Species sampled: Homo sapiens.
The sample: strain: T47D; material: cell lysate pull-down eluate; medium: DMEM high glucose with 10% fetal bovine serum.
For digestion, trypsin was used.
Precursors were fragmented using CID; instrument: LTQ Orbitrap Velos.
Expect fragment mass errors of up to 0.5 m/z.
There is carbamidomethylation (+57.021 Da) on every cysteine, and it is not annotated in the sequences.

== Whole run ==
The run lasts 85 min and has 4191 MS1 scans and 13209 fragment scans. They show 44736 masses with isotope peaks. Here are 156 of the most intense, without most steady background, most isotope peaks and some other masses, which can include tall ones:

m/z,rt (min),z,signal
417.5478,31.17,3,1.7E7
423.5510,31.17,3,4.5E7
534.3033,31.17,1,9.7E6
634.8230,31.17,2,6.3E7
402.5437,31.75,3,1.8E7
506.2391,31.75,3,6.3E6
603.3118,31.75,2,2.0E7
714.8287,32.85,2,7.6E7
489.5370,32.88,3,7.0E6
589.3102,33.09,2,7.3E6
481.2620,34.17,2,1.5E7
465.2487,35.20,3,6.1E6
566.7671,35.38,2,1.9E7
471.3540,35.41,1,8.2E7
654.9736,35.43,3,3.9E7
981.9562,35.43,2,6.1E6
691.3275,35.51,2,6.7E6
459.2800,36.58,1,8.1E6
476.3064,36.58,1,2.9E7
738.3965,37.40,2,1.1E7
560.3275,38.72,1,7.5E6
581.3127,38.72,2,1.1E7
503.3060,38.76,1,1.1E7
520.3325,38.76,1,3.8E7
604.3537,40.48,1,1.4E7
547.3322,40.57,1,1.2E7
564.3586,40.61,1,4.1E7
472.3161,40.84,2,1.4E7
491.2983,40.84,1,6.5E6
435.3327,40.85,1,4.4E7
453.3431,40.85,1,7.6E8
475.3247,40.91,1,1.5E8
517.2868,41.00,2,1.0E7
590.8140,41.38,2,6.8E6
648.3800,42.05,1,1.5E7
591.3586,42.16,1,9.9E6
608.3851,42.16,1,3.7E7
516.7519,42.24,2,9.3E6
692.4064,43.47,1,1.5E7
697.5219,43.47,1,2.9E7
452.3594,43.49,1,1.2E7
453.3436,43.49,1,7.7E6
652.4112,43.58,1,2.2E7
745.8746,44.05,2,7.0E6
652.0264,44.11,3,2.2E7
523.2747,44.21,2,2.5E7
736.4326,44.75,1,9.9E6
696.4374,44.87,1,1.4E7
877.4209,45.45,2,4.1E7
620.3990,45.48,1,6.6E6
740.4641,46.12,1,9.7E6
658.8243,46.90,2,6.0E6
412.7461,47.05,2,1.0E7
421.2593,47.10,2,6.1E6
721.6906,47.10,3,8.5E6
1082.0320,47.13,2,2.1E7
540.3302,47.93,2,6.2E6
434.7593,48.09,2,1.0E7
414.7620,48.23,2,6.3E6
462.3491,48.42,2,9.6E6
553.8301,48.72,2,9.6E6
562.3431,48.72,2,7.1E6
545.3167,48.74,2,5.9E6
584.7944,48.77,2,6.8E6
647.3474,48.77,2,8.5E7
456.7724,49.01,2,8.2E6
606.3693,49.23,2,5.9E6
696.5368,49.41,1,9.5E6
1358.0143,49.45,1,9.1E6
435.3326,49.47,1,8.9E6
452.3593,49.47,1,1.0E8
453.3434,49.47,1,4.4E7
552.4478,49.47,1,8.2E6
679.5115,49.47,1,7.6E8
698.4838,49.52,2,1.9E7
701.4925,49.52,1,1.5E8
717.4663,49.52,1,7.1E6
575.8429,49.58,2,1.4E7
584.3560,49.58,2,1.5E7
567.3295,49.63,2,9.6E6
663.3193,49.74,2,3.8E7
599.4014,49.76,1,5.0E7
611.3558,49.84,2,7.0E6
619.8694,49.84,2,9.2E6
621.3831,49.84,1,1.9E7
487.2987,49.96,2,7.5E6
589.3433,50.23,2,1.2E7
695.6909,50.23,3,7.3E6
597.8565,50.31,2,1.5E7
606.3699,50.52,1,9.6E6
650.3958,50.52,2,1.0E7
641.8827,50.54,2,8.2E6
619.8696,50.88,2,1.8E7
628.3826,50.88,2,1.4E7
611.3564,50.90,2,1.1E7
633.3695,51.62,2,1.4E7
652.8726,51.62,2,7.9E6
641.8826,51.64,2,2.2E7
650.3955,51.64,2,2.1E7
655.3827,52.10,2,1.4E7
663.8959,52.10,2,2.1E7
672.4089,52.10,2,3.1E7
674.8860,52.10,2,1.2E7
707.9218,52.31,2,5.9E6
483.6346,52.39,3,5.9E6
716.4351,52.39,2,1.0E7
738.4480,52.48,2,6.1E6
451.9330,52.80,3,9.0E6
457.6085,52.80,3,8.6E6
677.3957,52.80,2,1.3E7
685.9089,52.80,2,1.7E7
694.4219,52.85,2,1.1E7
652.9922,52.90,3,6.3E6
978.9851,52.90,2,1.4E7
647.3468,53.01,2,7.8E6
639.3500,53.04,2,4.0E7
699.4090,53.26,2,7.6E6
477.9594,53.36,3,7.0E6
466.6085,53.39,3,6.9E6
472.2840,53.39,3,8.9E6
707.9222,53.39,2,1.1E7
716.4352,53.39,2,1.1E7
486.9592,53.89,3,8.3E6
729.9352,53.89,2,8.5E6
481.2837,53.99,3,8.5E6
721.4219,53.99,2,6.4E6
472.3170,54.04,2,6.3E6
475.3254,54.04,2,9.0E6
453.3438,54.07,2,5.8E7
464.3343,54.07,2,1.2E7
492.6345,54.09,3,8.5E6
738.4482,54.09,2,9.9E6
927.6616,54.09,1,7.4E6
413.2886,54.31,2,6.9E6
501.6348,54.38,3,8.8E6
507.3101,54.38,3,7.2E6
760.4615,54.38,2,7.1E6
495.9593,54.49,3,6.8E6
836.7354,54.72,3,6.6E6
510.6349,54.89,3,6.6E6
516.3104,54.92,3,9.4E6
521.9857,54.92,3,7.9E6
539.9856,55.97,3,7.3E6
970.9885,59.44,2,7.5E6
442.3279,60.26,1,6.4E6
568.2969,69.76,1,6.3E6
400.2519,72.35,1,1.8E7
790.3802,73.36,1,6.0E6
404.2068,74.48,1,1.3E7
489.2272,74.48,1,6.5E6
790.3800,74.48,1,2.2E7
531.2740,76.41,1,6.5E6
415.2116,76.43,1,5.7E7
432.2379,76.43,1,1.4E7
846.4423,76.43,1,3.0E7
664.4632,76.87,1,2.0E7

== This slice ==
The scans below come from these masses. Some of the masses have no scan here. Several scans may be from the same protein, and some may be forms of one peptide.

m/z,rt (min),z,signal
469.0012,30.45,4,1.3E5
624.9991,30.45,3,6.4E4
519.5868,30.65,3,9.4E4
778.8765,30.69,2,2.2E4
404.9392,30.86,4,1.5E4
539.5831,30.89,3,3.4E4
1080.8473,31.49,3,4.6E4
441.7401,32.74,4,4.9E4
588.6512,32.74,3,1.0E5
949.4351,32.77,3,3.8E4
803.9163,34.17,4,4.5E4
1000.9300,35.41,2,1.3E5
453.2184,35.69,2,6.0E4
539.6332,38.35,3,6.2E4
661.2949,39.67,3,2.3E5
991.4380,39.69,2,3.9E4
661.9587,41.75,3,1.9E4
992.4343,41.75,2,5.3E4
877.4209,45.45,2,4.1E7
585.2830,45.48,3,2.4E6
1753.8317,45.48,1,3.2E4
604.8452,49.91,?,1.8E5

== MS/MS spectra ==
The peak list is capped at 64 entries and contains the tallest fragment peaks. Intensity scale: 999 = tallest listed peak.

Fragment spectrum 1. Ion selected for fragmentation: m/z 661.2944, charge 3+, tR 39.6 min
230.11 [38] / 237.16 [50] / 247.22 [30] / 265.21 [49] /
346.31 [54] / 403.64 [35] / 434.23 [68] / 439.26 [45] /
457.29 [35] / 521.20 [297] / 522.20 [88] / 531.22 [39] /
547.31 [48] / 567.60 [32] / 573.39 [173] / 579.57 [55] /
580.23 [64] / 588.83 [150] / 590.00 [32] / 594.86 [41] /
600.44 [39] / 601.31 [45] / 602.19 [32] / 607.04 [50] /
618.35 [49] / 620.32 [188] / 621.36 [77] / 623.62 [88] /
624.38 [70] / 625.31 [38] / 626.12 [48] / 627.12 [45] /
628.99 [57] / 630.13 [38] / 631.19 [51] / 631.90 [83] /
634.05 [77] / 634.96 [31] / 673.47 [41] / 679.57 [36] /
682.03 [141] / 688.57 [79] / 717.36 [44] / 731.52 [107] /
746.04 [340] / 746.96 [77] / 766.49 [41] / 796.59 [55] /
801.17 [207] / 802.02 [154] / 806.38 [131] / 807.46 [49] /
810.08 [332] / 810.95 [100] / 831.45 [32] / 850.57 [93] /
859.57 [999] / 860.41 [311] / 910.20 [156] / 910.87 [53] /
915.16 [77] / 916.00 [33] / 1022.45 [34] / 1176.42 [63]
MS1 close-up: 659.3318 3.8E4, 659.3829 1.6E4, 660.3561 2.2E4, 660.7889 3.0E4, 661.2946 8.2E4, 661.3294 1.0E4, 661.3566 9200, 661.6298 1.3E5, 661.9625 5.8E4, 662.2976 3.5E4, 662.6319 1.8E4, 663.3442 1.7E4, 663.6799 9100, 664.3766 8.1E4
Interpretation: YTVQDESHSEWVSCVR
Conf.: 0.99
Not ruled out: none
Explained peaks:
| m/z | ion |
|---|---|
| 237.16 | a2 |
| 265.21 | b2 |
| 434.23 | y3 |
| 521.20 | y4 |
| 522.20 | y4 13C |
| 573.39 | y14³⁺ |
| 588.83 | b10²⁺ |
| 620.32 | y5 |
| 621.36 | y5 13C |
| 623.62 | y10²⁺ |
| 682.03 | b11²⁺ |
| 688.57 | y11²⁺ |
| 731.52 | b12²⁺ |
| 746.04 | y12²⁺ |
| 801.17 | y13-H2O²⁺ or y13-NH3²⁺ |
| 806.38 | y6 |
| 807.46 | y6 13C |
| 810.08 | y13²⁺ |
| 850.57 | y14-H2O²⁺ |
| 859.57 | y14²⁺ |
| 910.20 | y15²⁺ |
| 1022.45 | y8 |
| 1176.42 | b10 |

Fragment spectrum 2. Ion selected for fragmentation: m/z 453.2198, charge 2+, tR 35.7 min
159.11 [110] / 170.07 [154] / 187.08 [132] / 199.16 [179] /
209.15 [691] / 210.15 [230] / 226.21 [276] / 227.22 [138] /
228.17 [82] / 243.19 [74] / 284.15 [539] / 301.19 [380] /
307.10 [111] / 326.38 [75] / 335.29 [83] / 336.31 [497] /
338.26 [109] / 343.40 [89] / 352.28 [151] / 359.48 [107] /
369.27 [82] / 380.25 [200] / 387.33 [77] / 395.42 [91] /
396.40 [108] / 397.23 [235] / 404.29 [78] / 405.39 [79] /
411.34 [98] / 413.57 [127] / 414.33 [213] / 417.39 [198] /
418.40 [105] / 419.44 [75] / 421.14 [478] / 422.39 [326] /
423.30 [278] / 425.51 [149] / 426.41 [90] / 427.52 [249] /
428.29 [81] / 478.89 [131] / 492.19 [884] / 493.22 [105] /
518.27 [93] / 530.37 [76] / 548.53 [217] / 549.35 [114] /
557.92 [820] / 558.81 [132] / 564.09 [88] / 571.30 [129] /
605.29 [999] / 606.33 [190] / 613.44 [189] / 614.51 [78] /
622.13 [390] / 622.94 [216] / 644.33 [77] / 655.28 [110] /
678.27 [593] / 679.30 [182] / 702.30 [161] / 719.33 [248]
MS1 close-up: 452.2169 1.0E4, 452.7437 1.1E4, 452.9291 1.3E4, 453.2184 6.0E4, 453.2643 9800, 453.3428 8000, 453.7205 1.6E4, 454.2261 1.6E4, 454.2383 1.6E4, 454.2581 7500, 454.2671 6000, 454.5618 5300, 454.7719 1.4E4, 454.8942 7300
Interpretation: WNLANCK
Conf.: 0.99
Not ruled out: none
Explained peaks:
| m/z | ion |
|---|---|
| 284.15 | b2-NH3 |
| 301.19 | b2 |
| 307.10 | y2 |
| 397.23 | b3-NH3 |
| 404.29 | y3-NH3 |
| 414.33 | b3 |
| 421.14 | y3 |
| 492.19 | y4 |
| 493.22 | y4 13C |
| 605.29 | y5 |
| 606.33 | y5 13C |
| 702.30 | y6-NH3 |
| 719.33 | y6 |

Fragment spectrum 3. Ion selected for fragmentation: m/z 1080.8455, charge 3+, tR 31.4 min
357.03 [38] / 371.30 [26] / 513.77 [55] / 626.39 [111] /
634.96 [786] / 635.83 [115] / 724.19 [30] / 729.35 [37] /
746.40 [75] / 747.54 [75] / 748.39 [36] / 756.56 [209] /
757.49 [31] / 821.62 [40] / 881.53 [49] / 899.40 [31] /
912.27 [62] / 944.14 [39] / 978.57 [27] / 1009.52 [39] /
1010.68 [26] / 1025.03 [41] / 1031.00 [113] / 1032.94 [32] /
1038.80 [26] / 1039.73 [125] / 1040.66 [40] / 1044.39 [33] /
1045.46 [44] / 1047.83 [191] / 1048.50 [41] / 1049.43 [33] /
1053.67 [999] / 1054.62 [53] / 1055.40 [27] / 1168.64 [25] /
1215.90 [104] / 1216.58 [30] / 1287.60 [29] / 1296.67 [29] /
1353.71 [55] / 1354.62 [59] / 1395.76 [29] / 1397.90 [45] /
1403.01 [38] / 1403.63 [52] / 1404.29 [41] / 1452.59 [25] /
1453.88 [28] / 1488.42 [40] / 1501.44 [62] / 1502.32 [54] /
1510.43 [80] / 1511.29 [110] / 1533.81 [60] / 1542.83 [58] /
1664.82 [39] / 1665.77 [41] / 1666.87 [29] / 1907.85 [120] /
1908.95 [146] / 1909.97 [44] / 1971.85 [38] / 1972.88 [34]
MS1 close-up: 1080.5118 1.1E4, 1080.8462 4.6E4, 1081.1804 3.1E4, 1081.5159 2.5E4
Interpretation: RPQYSNPPVQ[Deamidated]GEVM[Oxidation]EGADNQGAGEQGRPVR
Conf.: 0.30
Not ruled out: RPQYSN[Deamidated]PPVQGEVM[Oxidation]EGADNQGAGEQGRPVR (0.20); RPQ[Deamidated]YSNPPVQGEVM[Oxidation]EGADNQGAGEQGRPVR (0.15)
The doubt is over which residue is modified.
Explained peaks, assuming the first:
| m/z | ion |
|---|---|
| 371.30 | y3 |
| 513.77 | y10²⁺ |
| 634.96 | y12²⁺ |
| 729.35 | b6-NH3 |
| 746.40 | b6 |
| 756.56 | y15²⁺ |
| 881.53 | y8-NH3 |
| 944.14 | y18²⁺ |
| 1009.52 | y10-NH3 |
| 1010.68 | y10-NH3 13C |
| 1039.73 | b9 |
| 1040.66 | b9 13C |
| 1168.64 | b10 |
| 1354.62 | b12 |
| 1453.88 | b13 |
| 1542.83 | y29²⁺ |

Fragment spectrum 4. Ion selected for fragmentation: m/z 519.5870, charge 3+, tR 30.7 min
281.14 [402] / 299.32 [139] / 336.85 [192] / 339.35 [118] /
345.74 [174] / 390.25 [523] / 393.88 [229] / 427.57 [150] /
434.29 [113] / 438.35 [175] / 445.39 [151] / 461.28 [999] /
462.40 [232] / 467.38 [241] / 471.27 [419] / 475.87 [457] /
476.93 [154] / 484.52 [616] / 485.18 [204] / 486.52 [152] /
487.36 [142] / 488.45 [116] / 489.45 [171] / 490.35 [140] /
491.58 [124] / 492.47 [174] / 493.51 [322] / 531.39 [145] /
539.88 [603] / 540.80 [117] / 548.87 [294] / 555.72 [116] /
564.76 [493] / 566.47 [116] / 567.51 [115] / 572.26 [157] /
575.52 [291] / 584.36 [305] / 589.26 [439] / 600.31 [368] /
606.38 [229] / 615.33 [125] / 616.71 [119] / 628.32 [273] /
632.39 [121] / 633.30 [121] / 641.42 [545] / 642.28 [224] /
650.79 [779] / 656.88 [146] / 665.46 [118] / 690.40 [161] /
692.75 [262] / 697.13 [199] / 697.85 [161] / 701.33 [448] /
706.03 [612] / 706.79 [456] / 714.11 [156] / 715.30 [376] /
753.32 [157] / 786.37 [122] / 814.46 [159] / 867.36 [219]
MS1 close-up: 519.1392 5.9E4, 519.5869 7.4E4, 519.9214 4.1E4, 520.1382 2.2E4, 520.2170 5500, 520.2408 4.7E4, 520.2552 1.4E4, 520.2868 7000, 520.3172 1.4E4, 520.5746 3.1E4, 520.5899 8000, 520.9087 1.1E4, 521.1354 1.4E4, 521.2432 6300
Interpretation: KFESNFNTQATNR
Conf.: 0.99
Not ruled out: none
Explained peaks:
| m/z | ion |
|---|---|
| 345.74 | y6²⁺ |
| 390.25 | y3 |
| 434.29 | b7²⁺ |
| 461.28 | y4 |
| 462.40 | y4 13C |
| 548.87 | b9²⁺ |
| 584.36 | b10²⁺ |
| 589.26 | y5 |
| 606.38 | b5 |
| 641.42 | y11²⁺ |
| 690.40 | y6 |
| 715.30 | y12²⁺ |
| 753.32 | b6 |
| 867.36 | b7 |

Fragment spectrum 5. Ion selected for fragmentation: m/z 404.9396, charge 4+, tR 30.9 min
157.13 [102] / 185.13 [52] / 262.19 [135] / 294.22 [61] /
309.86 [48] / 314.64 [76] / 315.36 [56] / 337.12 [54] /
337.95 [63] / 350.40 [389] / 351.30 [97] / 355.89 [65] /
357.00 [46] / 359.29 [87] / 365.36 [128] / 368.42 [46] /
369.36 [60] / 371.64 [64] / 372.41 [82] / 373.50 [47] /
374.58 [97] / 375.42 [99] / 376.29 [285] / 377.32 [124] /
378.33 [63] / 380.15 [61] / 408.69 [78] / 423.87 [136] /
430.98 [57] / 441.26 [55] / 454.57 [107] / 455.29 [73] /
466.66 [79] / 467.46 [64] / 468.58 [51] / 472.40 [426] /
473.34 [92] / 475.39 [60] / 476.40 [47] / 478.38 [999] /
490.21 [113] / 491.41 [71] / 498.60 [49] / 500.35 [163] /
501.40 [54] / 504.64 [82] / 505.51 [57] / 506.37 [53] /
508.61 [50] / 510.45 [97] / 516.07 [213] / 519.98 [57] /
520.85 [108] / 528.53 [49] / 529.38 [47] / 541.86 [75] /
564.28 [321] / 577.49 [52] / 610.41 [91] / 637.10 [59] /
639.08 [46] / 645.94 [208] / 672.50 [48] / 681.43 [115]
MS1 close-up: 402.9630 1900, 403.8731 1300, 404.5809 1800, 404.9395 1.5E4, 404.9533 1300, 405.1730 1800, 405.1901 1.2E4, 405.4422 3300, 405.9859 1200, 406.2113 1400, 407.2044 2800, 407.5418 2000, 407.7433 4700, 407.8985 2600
Interpretation: ALAAAGYDVEKNNSR plus a calcium ion in place of two protons (+37.947 Da), site not determined
Conf.: 0.90
Not ruled out: none
Explained peaks:
| m/z | ion |
|---|---|
| 157.13 | a2 or y1-H2O |
| 185.13 | b2 |
| 262.19 | y2 |
| 359.29 | y3-NH3 |
| 376.29 | y3 |
| 423.87 | y7²⁺ |
| 455.29 | b6 |
| 472.40 | y13-H2O³⁺ or y4-H2O |
| 478.38 | y13³⁺ |
| 490.21 | y4 |
| 500.35 | y8²⁺ or b10²⁺ |
| 516.07 | y14³⁺ |
| 564.28 | b11²⁺ |
| 610.41 | y10²⁺ |
| 645.94 | y11²⁺ |
| 681.43 | y12²⁺ |

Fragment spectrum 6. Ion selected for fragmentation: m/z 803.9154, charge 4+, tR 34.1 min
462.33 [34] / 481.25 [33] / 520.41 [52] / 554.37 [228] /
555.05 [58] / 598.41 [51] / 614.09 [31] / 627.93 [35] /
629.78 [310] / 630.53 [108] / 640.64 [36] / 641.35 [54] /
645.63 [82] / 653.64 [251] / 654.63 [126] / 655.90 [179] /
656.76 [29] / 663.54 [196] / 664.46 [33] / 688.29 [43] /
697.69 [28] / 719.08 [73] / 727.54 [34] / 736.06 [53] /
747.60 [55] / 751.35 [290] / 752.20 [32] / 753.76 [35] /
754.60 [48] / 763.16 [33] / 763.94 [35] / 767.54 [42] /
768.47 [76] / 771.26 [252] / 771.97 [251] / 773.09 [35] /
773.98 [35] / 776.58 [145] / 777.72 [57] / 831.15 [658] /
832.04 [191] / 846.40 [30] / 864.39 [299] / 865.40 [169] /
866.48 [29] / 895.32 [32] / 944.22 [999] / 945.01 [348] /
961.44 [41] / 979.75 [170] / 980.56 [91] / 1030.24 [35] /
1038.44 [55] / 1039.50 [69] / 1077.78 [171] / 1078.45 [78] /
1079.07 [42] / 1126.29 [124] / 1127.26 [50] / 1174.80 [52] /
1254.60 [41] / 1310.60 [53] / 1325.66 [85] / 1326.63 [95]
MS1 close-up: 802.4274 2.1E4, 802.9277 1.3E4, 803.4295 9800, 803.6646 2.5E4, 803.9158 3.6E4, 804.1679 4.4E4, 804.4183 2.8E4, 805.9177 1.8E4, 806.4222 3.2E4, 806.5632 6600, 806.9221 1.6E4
Interpretation: KYGGSVGSQPPPVAPEPGPVPSSPSQEPPTKR isolated at M+1
Conf.: 0.90
Not ruled out: none
Explained peaks:
| m/z | ion |
|---|---|
| 554.37 | y16³⁺ |
| 598.41 | y5 |
| 629.78 | y18³⁺ |
| 653.64 | y19³⁺ |
| 655.90 | y12²⁺ |
| 663.54 | b14²⁺ |
| 727.54 | y6 |
| 751.35 | y22³⁺ |
| 776.58 | b16²⁺ |
| 831.15 | y16²⁺ |
| 846.40 | b9-H2O |
| 864.39 | b9 |
| 865.40 | b9 13C |
| 944.22 | y18²⁺ |
| 961.44 | b10 |
| 979.75 | y19²⁺ |
| 1039.50 | y9 |
| 1077.78 | y21²⁺ |
| 1126.29 | y22²⁺ |
| 1174.80 | y23²⁺ |
| 1254.60 | b13 |
| 1325.66 | b14 |

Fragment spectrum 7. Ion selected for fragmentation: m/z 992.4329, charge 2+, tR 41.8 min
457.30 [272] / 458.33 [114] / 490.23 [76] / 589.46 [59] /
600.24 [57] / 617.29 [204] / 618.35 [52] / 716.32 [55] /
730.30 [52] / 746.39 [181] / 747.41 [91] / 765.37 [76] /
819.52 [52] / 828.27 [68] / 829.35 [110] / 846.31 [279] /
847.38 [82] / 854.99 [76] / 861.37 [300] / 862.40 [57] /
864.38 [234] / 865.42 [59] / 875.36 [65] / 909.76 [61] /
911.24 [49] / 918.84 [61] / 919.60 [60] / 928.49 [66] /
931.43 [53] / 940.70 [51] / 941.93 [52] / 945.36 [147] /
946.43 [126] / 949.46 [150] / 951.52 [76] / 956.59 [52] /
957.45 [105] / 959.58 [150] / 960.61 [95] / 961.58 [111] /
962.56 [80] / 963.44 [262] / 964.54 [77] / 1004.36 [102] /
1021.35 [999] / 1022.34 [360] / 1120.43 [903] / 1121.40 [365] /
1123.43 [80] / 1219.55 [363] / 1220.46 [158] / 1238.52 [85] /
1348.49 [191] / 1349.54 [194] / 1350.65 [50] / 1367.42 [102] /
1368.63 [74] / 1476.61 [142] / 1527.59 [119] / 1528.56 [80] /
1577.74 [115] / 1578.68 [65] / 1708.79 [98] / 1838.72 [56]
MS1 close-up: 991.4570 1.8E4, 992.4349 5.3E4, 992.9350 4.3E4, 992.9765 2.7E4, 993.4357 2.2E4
Interpretation: FQMTQEVVCDECPNVK
Conf.: 0.99
Not ruled out: none
Explained peaks:
| m/z | ion |
|---|---|
| 457.30 | y4 |
| 458.33 | y4 13C |
| 490.23 | b4-H2O |
| 600.24 | y5-NH3 |
| 617.29 | y5 |
| 746.39 | y6 |
| 747.41 | y6 13C |
| 765.37 | b6 |
| 846.31 | b7-H2O |
| 854.99 | y14²⁺ |
| 861.37 | y7 |
| 862.40 | y7 13C |
| 864.38 | b7 |
| 865.42 | b7 13C |
| 918.84 | y15²⁺ |
| 945.36 | b8-H2O |
| 963.44 | b8 |
| 964.54 | b8 13C |
| 1004.36 | y8-NH3 |
| 1021.35 | y8 |
| 1022.34 | y8 13C |
| 1120.43 | y9 |
| 1121.40 | y9 13C |
| 1123.43 | b9 |
| 1219.55 | y10 |
| 1238.52 | b10 |
| 1348.49 | y11 |
| 1349.54 | b11-H2O |
| 1367.42 | b11 |
| 1476.61 | y12 |
| 1527.59 | b12 |
| 1528.56 | b12 13C |
| 1577.74 | y13 |
| 1578.68 | y13 13C |
| 1708.79 | y14 |

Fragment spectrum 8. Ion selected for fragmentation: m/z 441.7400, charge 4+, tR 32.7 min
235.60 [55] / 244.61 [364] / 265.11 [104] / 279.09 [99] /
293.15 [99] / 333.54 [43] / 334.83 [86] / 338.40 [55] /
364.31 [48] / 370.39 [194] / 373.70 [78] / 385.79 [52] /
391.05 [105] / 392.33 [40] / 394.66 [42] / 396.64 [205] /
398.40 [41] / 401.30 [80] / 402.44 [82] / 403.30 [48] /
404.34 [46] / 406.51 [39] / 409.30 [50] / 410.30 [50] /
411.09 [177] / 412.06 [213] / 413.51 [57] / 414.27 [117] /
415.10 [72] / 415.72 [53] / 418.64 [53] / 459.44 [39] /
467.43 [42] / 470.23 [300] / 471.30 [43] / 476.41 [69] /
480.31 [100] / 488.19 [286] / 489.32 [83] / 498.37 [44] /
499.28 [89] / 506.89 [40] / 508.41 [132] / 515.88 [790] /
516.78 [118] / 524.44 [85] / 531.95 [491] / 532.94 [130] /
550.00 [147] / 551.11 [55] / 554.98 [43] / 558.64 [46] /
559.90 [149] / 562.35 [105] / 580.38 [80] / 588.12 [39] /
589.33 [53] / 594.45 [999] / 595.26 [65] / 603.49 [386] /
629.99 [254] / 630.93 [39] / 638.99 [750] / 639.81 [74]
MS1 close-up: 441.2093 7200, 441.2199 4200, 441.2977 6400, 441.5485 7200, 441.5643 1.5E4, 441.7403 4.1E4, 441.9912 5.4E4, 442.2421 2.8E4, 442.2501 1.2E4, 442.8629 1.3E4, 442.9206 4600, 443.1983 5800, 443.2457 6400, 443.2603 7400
Interpretation: AGKVEAQHILASAPTDR
Conf.: 0.95
Not ruled out: none
Explained peaks:
| m/z | ion |
|---|---|
| 244.61 | y4²⁺ |
| 391.05 | y3 |
| 411.09 | b8²⁺ |
| 470.23 | y13³⁺ or y4-H2O |
| 488.19 | y4 |
| 489.32 | y4 13C |
| 524.44 | b10²⁺ |
| 559.90 | b11²⁺ |
| 594.45 | b12-H2O²⁺ |
| 603.49 | b12²⁺ |
| 629.99 | b13-H2O²⁺ |
| 638.99 | b13²⁺ |

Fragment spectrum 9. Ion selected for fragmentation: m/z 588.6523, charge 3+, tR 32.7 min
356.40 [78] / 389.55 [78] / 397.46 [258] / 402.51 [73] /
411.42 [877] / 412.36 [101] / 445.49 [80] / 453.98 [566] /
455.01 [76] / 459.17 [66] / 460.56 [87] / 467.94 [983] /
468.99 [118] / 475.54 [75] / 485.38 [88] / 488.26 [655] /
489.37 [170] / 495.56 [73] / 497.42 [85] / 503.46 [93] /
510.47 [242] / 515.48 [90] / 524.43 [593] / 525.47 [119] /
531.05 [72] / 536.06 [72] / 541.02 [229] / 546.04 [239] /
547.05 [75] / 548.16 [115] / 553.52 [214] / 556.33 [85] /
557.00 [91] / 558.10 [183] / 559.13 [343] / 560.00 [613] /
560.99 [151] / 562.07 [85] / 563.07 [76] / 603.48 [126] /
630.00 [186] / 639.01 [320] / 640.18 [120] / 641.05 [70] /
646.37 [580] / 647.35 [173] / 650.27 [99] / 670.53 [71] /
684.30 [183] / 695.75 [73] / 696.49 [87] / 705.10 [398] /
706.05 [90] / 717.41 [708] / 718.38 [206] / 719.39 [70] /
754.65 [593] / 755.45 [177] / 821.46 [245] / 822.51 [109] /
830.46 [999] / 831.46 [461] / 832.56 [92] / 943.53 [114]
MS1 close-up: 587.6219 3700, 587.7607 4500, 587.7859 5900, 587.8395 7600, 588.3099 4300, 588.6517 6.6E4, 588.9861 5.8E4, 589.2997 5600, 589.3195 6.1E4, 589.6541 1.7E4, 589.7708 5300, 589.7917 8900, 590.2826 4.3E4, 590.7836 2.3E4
The same neutral mass as scan 8, at another charge and at about the same time. The peaks in common include that scan's b8²⁺, b10²⁺, b11²⁺, b12²⁺, b13²⁺ and y4.
Interpretation: AGKVEAQHILASAPTDR
Conf.: 0.99
Not ruled out: none
Explained peaks:
| m/z | ion |
|---|---|
| 411.42 | b8²⁺ |
| 467.94 | b9²⁺ |
| 485.38 | b5 |
| 488.26 | y4 |
| 489.37 | y4 13C |
| 515.48 | b10-H2O²⁺ |
| 524.43 | b10²⁺ |
| 541.02 | y10²⁺ |
| 556.33 | b6 |
| 560.00 | b11²⁺ |
| 603.48 | b12²⁺ |
| 630.00 | b13-H2O²⁺ |
| 639.01 | b13²⁺ |
| 646.37 | y6 |
| 647.35 | y6 13C |
| 684.30 | b7 |
| 705.10 | y13²⁺ |
| 717.41 | y7 |
| 718.38 | y7 13C |
| 754.65 | y14²⁺ |
| 821.46 | b8 |
| 822.51 | b8 13C |
| 830.46 | y8 |
| 831.46 | y8 13C |
| 943.53 | y9 |

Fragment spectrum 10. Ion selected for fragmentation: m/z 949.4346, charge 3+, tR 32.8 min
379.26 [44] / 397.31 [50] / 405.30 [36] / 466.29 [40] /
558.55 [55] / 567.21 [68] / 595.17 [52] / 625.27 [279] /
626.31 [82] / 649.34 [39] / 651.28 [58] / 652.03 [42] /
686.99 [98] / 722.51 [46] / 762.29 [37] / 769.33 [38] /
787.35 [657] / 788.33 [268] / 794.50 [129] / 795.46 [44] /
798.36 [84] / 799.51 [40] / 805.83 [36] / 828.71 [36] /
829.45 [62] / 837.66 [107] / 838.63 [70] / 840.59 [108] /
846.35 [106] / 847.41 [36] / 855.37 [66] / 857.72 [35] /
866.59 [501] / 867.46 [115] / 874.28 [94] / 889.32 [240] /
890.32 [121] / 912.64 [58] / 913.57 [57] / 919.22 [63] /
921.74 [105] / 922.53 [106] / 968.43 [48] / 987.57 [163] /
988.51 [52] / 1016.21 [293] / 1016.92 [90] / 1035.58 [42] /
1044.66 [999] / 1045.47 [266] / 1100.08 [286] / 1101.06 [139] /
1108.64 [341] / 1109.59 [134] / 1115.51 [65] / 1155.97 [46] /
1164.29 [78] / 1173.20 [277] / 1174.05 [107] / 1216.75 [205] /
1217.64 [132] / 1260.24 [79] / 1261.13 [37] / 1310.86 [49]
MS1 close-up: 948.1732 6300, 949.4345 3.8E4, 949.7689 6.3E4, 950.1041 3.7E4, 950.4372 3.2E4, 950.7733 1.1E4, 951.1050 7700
Interpretation: EPTSSEQGGLEGSGSAAGEGKPALSEEER
Conf.: 0.99
Not ruled out: none
Explained peaks:
| m/z | ion |
|---|---|
| 649.34 | y5 |
| 651.28 | y12²⁺ |
| 686.99 | y13²⁺ |
| 722.51 | y14²⁺ |
| 762.29 | y6 |
| 794.50 | y16²⁺ |
| 798.36 | b8-H2O |
| 799.51 | b8-H2O 13C |
| 840.59 | y26³⁺ |
| 855.37 | b9-H2O |
| 866.59 | y18²⁺ or b19²⁺ |
| 874.28 | y27³⁺ |
| 968.43 | b10-H2O |
| 987.57 | y20²⁺ |
| 1016.21 | y21²⁺ |
| 1044.66 | y22²⁺ |
| 1108.64 | y23²⁺ |
| 1173.20 | y24²⁺ |
| 1216.75 | y25²⁺ |
| 1260.24 | y26²⁺ |
| 1310.86 | y27²⁺ |

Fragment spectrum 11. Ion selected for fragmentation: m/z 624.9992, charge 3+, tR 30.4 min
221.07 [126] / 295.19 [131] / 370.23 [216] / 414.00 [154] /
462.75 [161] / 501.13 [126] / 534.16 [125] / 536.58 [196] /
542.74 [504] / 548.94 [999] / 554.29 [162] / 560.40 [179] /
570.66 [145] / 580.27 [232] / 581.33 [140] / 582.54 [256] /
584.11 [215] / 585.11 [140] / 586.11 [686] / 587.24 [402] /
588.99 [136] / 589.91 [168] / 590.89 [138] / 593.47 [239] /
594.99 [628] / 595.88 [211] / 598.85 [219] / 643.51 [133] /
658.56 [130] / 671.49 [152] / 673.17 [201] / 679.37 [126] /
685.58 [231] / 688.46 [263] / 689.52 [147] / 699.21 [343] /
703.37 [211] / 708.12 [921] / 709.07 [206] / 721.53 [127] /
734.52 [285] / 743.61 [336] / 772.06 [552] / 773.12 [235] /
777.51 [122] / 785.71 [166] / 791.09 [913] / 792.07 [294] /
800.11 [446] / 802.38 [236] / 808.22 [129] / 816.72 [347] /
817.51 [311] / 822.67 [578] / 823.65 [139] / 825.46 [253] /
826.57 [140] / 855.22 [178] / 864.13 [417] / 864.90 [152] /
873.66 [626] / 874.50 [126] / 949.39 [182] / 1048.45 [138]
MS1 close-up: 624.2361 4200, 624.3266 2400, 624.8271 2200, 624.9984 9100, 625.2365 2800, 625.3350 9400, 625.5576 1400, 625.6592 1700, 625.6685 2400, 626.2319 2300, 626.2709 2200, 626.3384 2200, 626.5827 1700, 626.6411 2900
Interpretation: NDTKEDVFVHQTAIKK
Conf.: 0.99
Not ruled out: none
Explained peaks:
| m/z | ion |
|---|---|
| 370.23 | y3-H2O |
| 462.75 | y8²⁺ |
| 536.58 | y9²⁺ |
| 548.94 | y14³⁺ |
| 560.40 | y5 |
| 586.11 | y10²⁺ |
| 593.47 | b10²⁺ |
| 643.51 | y11²⁺ |
| 688.46 | y6 |
| 689.52 | y6 13C |
| 703.37 | b6 |
| 708.12 | y12²⁺ or b12²⁺ |
| 734.52 | b13-H2O²⁺ |
| 743.61 | b13²⁺ |
| 772.06 | y13²⁺ |
| 791.09 | b14-H2O²⁺ |
| 800.11 | b14²⁺ |
| 802.38 | b7 |
| 822.67 | y14²⁺ |
| 825.46 | y7 |
| 826.57 | y7 13C |
| 864.13 | b15²⁺ |
| 949.39 | b8 |
| 1048.45 | b9 |

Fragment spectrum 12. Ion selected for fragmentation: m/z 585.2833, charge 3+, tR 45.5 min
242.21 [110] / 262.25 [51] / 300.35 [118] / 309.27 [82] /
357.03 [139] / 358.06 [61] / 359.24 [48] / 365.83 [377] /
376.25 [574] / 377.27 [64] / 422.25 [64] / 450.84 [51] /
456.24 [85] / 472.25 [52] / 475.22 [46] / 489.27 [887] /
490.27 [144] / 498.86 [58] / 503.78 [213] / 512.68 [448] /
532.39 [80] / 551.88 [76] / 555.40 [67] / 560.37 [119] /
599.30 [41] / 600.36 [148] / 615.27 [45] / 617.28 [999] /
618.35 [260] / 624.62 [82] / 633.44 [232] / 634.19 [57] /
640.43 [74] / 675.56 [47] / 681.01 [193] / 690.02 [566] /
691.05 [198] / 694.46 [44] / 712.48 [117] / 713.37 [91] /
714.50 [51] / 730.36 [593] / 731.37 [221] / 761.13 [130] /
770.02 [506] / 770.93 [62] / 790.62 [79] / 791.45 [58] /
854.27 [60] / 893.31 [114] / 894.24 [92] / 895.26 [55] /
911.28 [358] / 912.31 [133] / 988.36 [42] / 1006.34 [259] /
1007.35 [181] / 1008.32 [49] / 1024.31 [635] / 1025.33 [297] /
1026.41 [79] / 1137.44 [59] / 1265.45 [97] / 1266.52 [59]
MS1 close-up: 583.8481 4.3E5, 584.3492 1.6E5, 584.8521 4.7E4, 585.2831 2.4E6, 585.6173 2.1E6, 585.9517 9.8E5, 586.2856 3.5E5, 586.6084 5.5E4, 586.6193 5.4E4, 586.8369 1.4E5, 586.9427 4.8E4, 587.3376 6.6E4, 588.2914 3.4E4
Interpretation: NTDGSTDYGILQINSR
Conf.: 0.99
Not ruled out: none
Explained peaks:
| m/z | ion |
|---|---|
| 309.27 | y5²⁺ |
| 365.83 | y6²⁺ |
| 376.25 | y3 |
| 377.27 | y3 13C |
| 422.25 | y7²⁺ |
| 450.84 | y8²⁺ |
| 456.24 | b9²⁺ |
| 472.25 | y4-NH3 |
| 475.22 | b5 |
| 489.27 | y4 |
| 490.27 | y4 13C |
| 503.78 | b10-H2O²⁺ |
| 512.68 | b10²⁺ |
| 532.39 | y9²⁺ |
| 560.37 | b11-H2O²⁺ |
| 599.30 | y5-H2O |
| 600.36 | y5-NH3 |
| 617.28 | y5 |
| 618.35 | y5 13C |
| 633.44 | b12²⁺ |
| 640.43 | y11²⁺ |
| 681.01 | b13-H2O²⁺ |
| 690.02 | b13²⁺ |
| 712.48 | y13²⁺ |
| 730.36 | y6 |
| 731.37 | y6 13C |
| 770.02 | y14²⁺ |
| 854.27 | b8 |
| 893.31 | b9-H2O |
| 911.28 | b9 |
| 912.31 | b9 13C |
| 1006.34 | b10-H2O |
| 1007.35 | b10-H2O 13C |
| 1024.31 | b10 |
| 1025.33 | b10 13C |
| 1137.44 | b11 |
| 1265.45 | b12 |
| 1266.52 | b12 13C |

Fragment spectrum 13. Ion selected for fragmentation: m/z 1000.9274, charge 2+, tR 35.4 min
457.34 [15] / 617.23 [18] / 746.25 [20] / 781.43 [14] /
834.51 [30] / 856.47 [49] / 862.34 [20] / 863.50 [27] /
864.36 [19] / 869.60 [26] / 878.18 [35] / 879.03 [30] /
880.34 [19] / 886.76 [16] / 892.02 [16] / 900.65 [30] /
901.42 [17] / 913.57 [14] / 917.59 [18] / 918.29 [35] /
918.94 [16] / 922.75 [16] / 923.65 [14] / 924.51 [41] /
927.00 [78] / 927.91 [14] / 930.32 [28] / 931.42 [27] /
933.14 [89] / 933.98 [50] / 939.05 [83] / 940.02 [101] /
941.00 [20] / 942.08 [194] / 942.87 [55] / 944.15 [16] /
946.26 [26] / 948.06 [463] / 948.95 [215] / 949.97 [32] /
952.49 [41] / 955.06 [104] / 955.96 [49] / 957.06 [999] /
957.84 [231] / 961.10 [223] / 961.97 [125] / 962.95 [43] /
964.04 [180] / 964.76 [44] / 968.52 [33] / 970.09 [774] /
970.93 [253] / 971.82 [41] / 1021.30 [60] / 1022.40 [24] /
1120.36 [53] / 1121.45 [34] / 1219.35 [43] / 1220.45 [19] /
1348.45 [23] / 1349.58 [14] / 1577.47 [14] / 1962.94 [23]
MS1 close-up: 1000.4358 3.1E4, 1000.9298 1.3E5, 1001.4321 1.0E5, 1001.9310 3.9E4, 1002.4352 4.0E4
Interpretation: FQM[Oxidation]TQEVVCDECPNVK isolated at M+1
Conf.: 0.70
Not ruled out: none
Explained peaks:
| m/z | ion |
|---|---|
| 617.23 | y5 |
| 746.25 | y6 |
| 880.34 | b7 |
| 927.00 | y15²⁺ |
| 1021.30 | y8 |
| 1022.40 | y8 13C |
| 1120.36 | y9 |
| 1219.35 | y10 |
| 1220.45 | y10 13C |
| 1348.45 | y11 |
| 1349.58 | y11 13C |

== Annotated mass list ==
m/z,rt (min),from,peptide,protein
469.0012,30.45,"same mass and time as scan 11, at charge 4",NDTKEDVFVHQTAIKK,YBX1 (or a close relative)
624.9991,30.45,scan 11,NDTKEDVFVHQTAIKK,YBX1 (or a close relative)
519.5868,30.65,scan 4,KFESNFNTQATNR,"LYZ of Gallus gallus, a contaminant"
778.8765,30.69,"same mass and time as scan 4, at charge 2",KFESNFNTQATNR,"LYZ of Gallus gallus, a contaminant"
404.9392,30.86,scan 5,ALAAAGYDVEKNNSR with a calcium ion in place of two protons (+37.947 Da) (unlocalised),H1-4 (or a close relative)
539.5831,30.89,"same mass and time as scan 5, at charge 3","ALAAAGYDVEKNNSR plus a calcium ion in place of two protons (+37.947 Da), site not determined",H1-4 (or a close relative)
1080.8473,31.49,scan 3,RPQYSNPPVQ[Deamidated]GEVM[Oxidation]EGADNQGAGEQGRPVR (only a guess),"YBX1, if the peptide is right"
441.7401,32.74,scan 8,AGKVEAQHILASAPTDR,PYCR3
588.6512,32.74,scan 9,AGKVEAQHILASAPTDR,PYCR3
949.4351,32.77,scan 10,EPTSSEQGGLEGSGSAAGEGKPALSEEER,UBXN1
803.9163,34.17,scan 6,KYGGSVGSQPPPVAPEPGPVPSSPSQEPPTKR isolated at M+1,UBXN1
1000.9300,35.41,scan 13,FQM[Oxidation]TQEVVCDECPNVK isolated at M+1 (uncertain),"DNAJB11, if the peptide is right"
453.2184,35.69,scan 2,WNLANCK,RACK1
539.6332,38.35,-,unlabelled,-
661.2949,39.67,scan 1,YTVQDESHSEWVSCVR,RACK1
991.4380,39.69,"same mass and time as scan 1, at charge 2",YTVQDESHSEWVSCVR,RACK1
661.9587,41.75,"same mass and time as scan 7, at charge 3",FQMTQEVVCDECPNVK,DNAJB11
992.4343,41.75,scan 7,FQMTQEVVCDECPNVK,DNAJB11
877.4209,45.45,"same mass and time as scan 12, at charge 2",NTDGSTDYGILQINSR,"LYZ of Gallus gallus, a contaminant"
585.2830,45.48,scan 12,NTDGSTDYGILQINSR,"LYZ of Gallus gallus, a contaminant"
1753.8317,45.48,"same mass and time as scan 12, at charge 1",NTDGSTDYGILQINSR,"LYZ of Gallus gallus, a contaminant"
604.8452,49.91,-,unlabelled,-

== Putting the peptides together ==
- Scans 1 and 2: 2 peptides of Small ribosomal subunit protein RACK1 (RACK1, P63244). These scans cover residues 140-155 and 177-183 of its 317 residues.
- Scans 4 and 12: 2 peptides of Lysozyme C (LYZ, P00698, Gallus gallus), a common contaminant. These scans cover residues 51-79 of its 147 residues.
- Scans 6 and 10: 2 peptides of UBX domain-containing protein 1 (UBXN1, Q04323). These scans cover residues 63-91 and 178-209 of its 297 residues.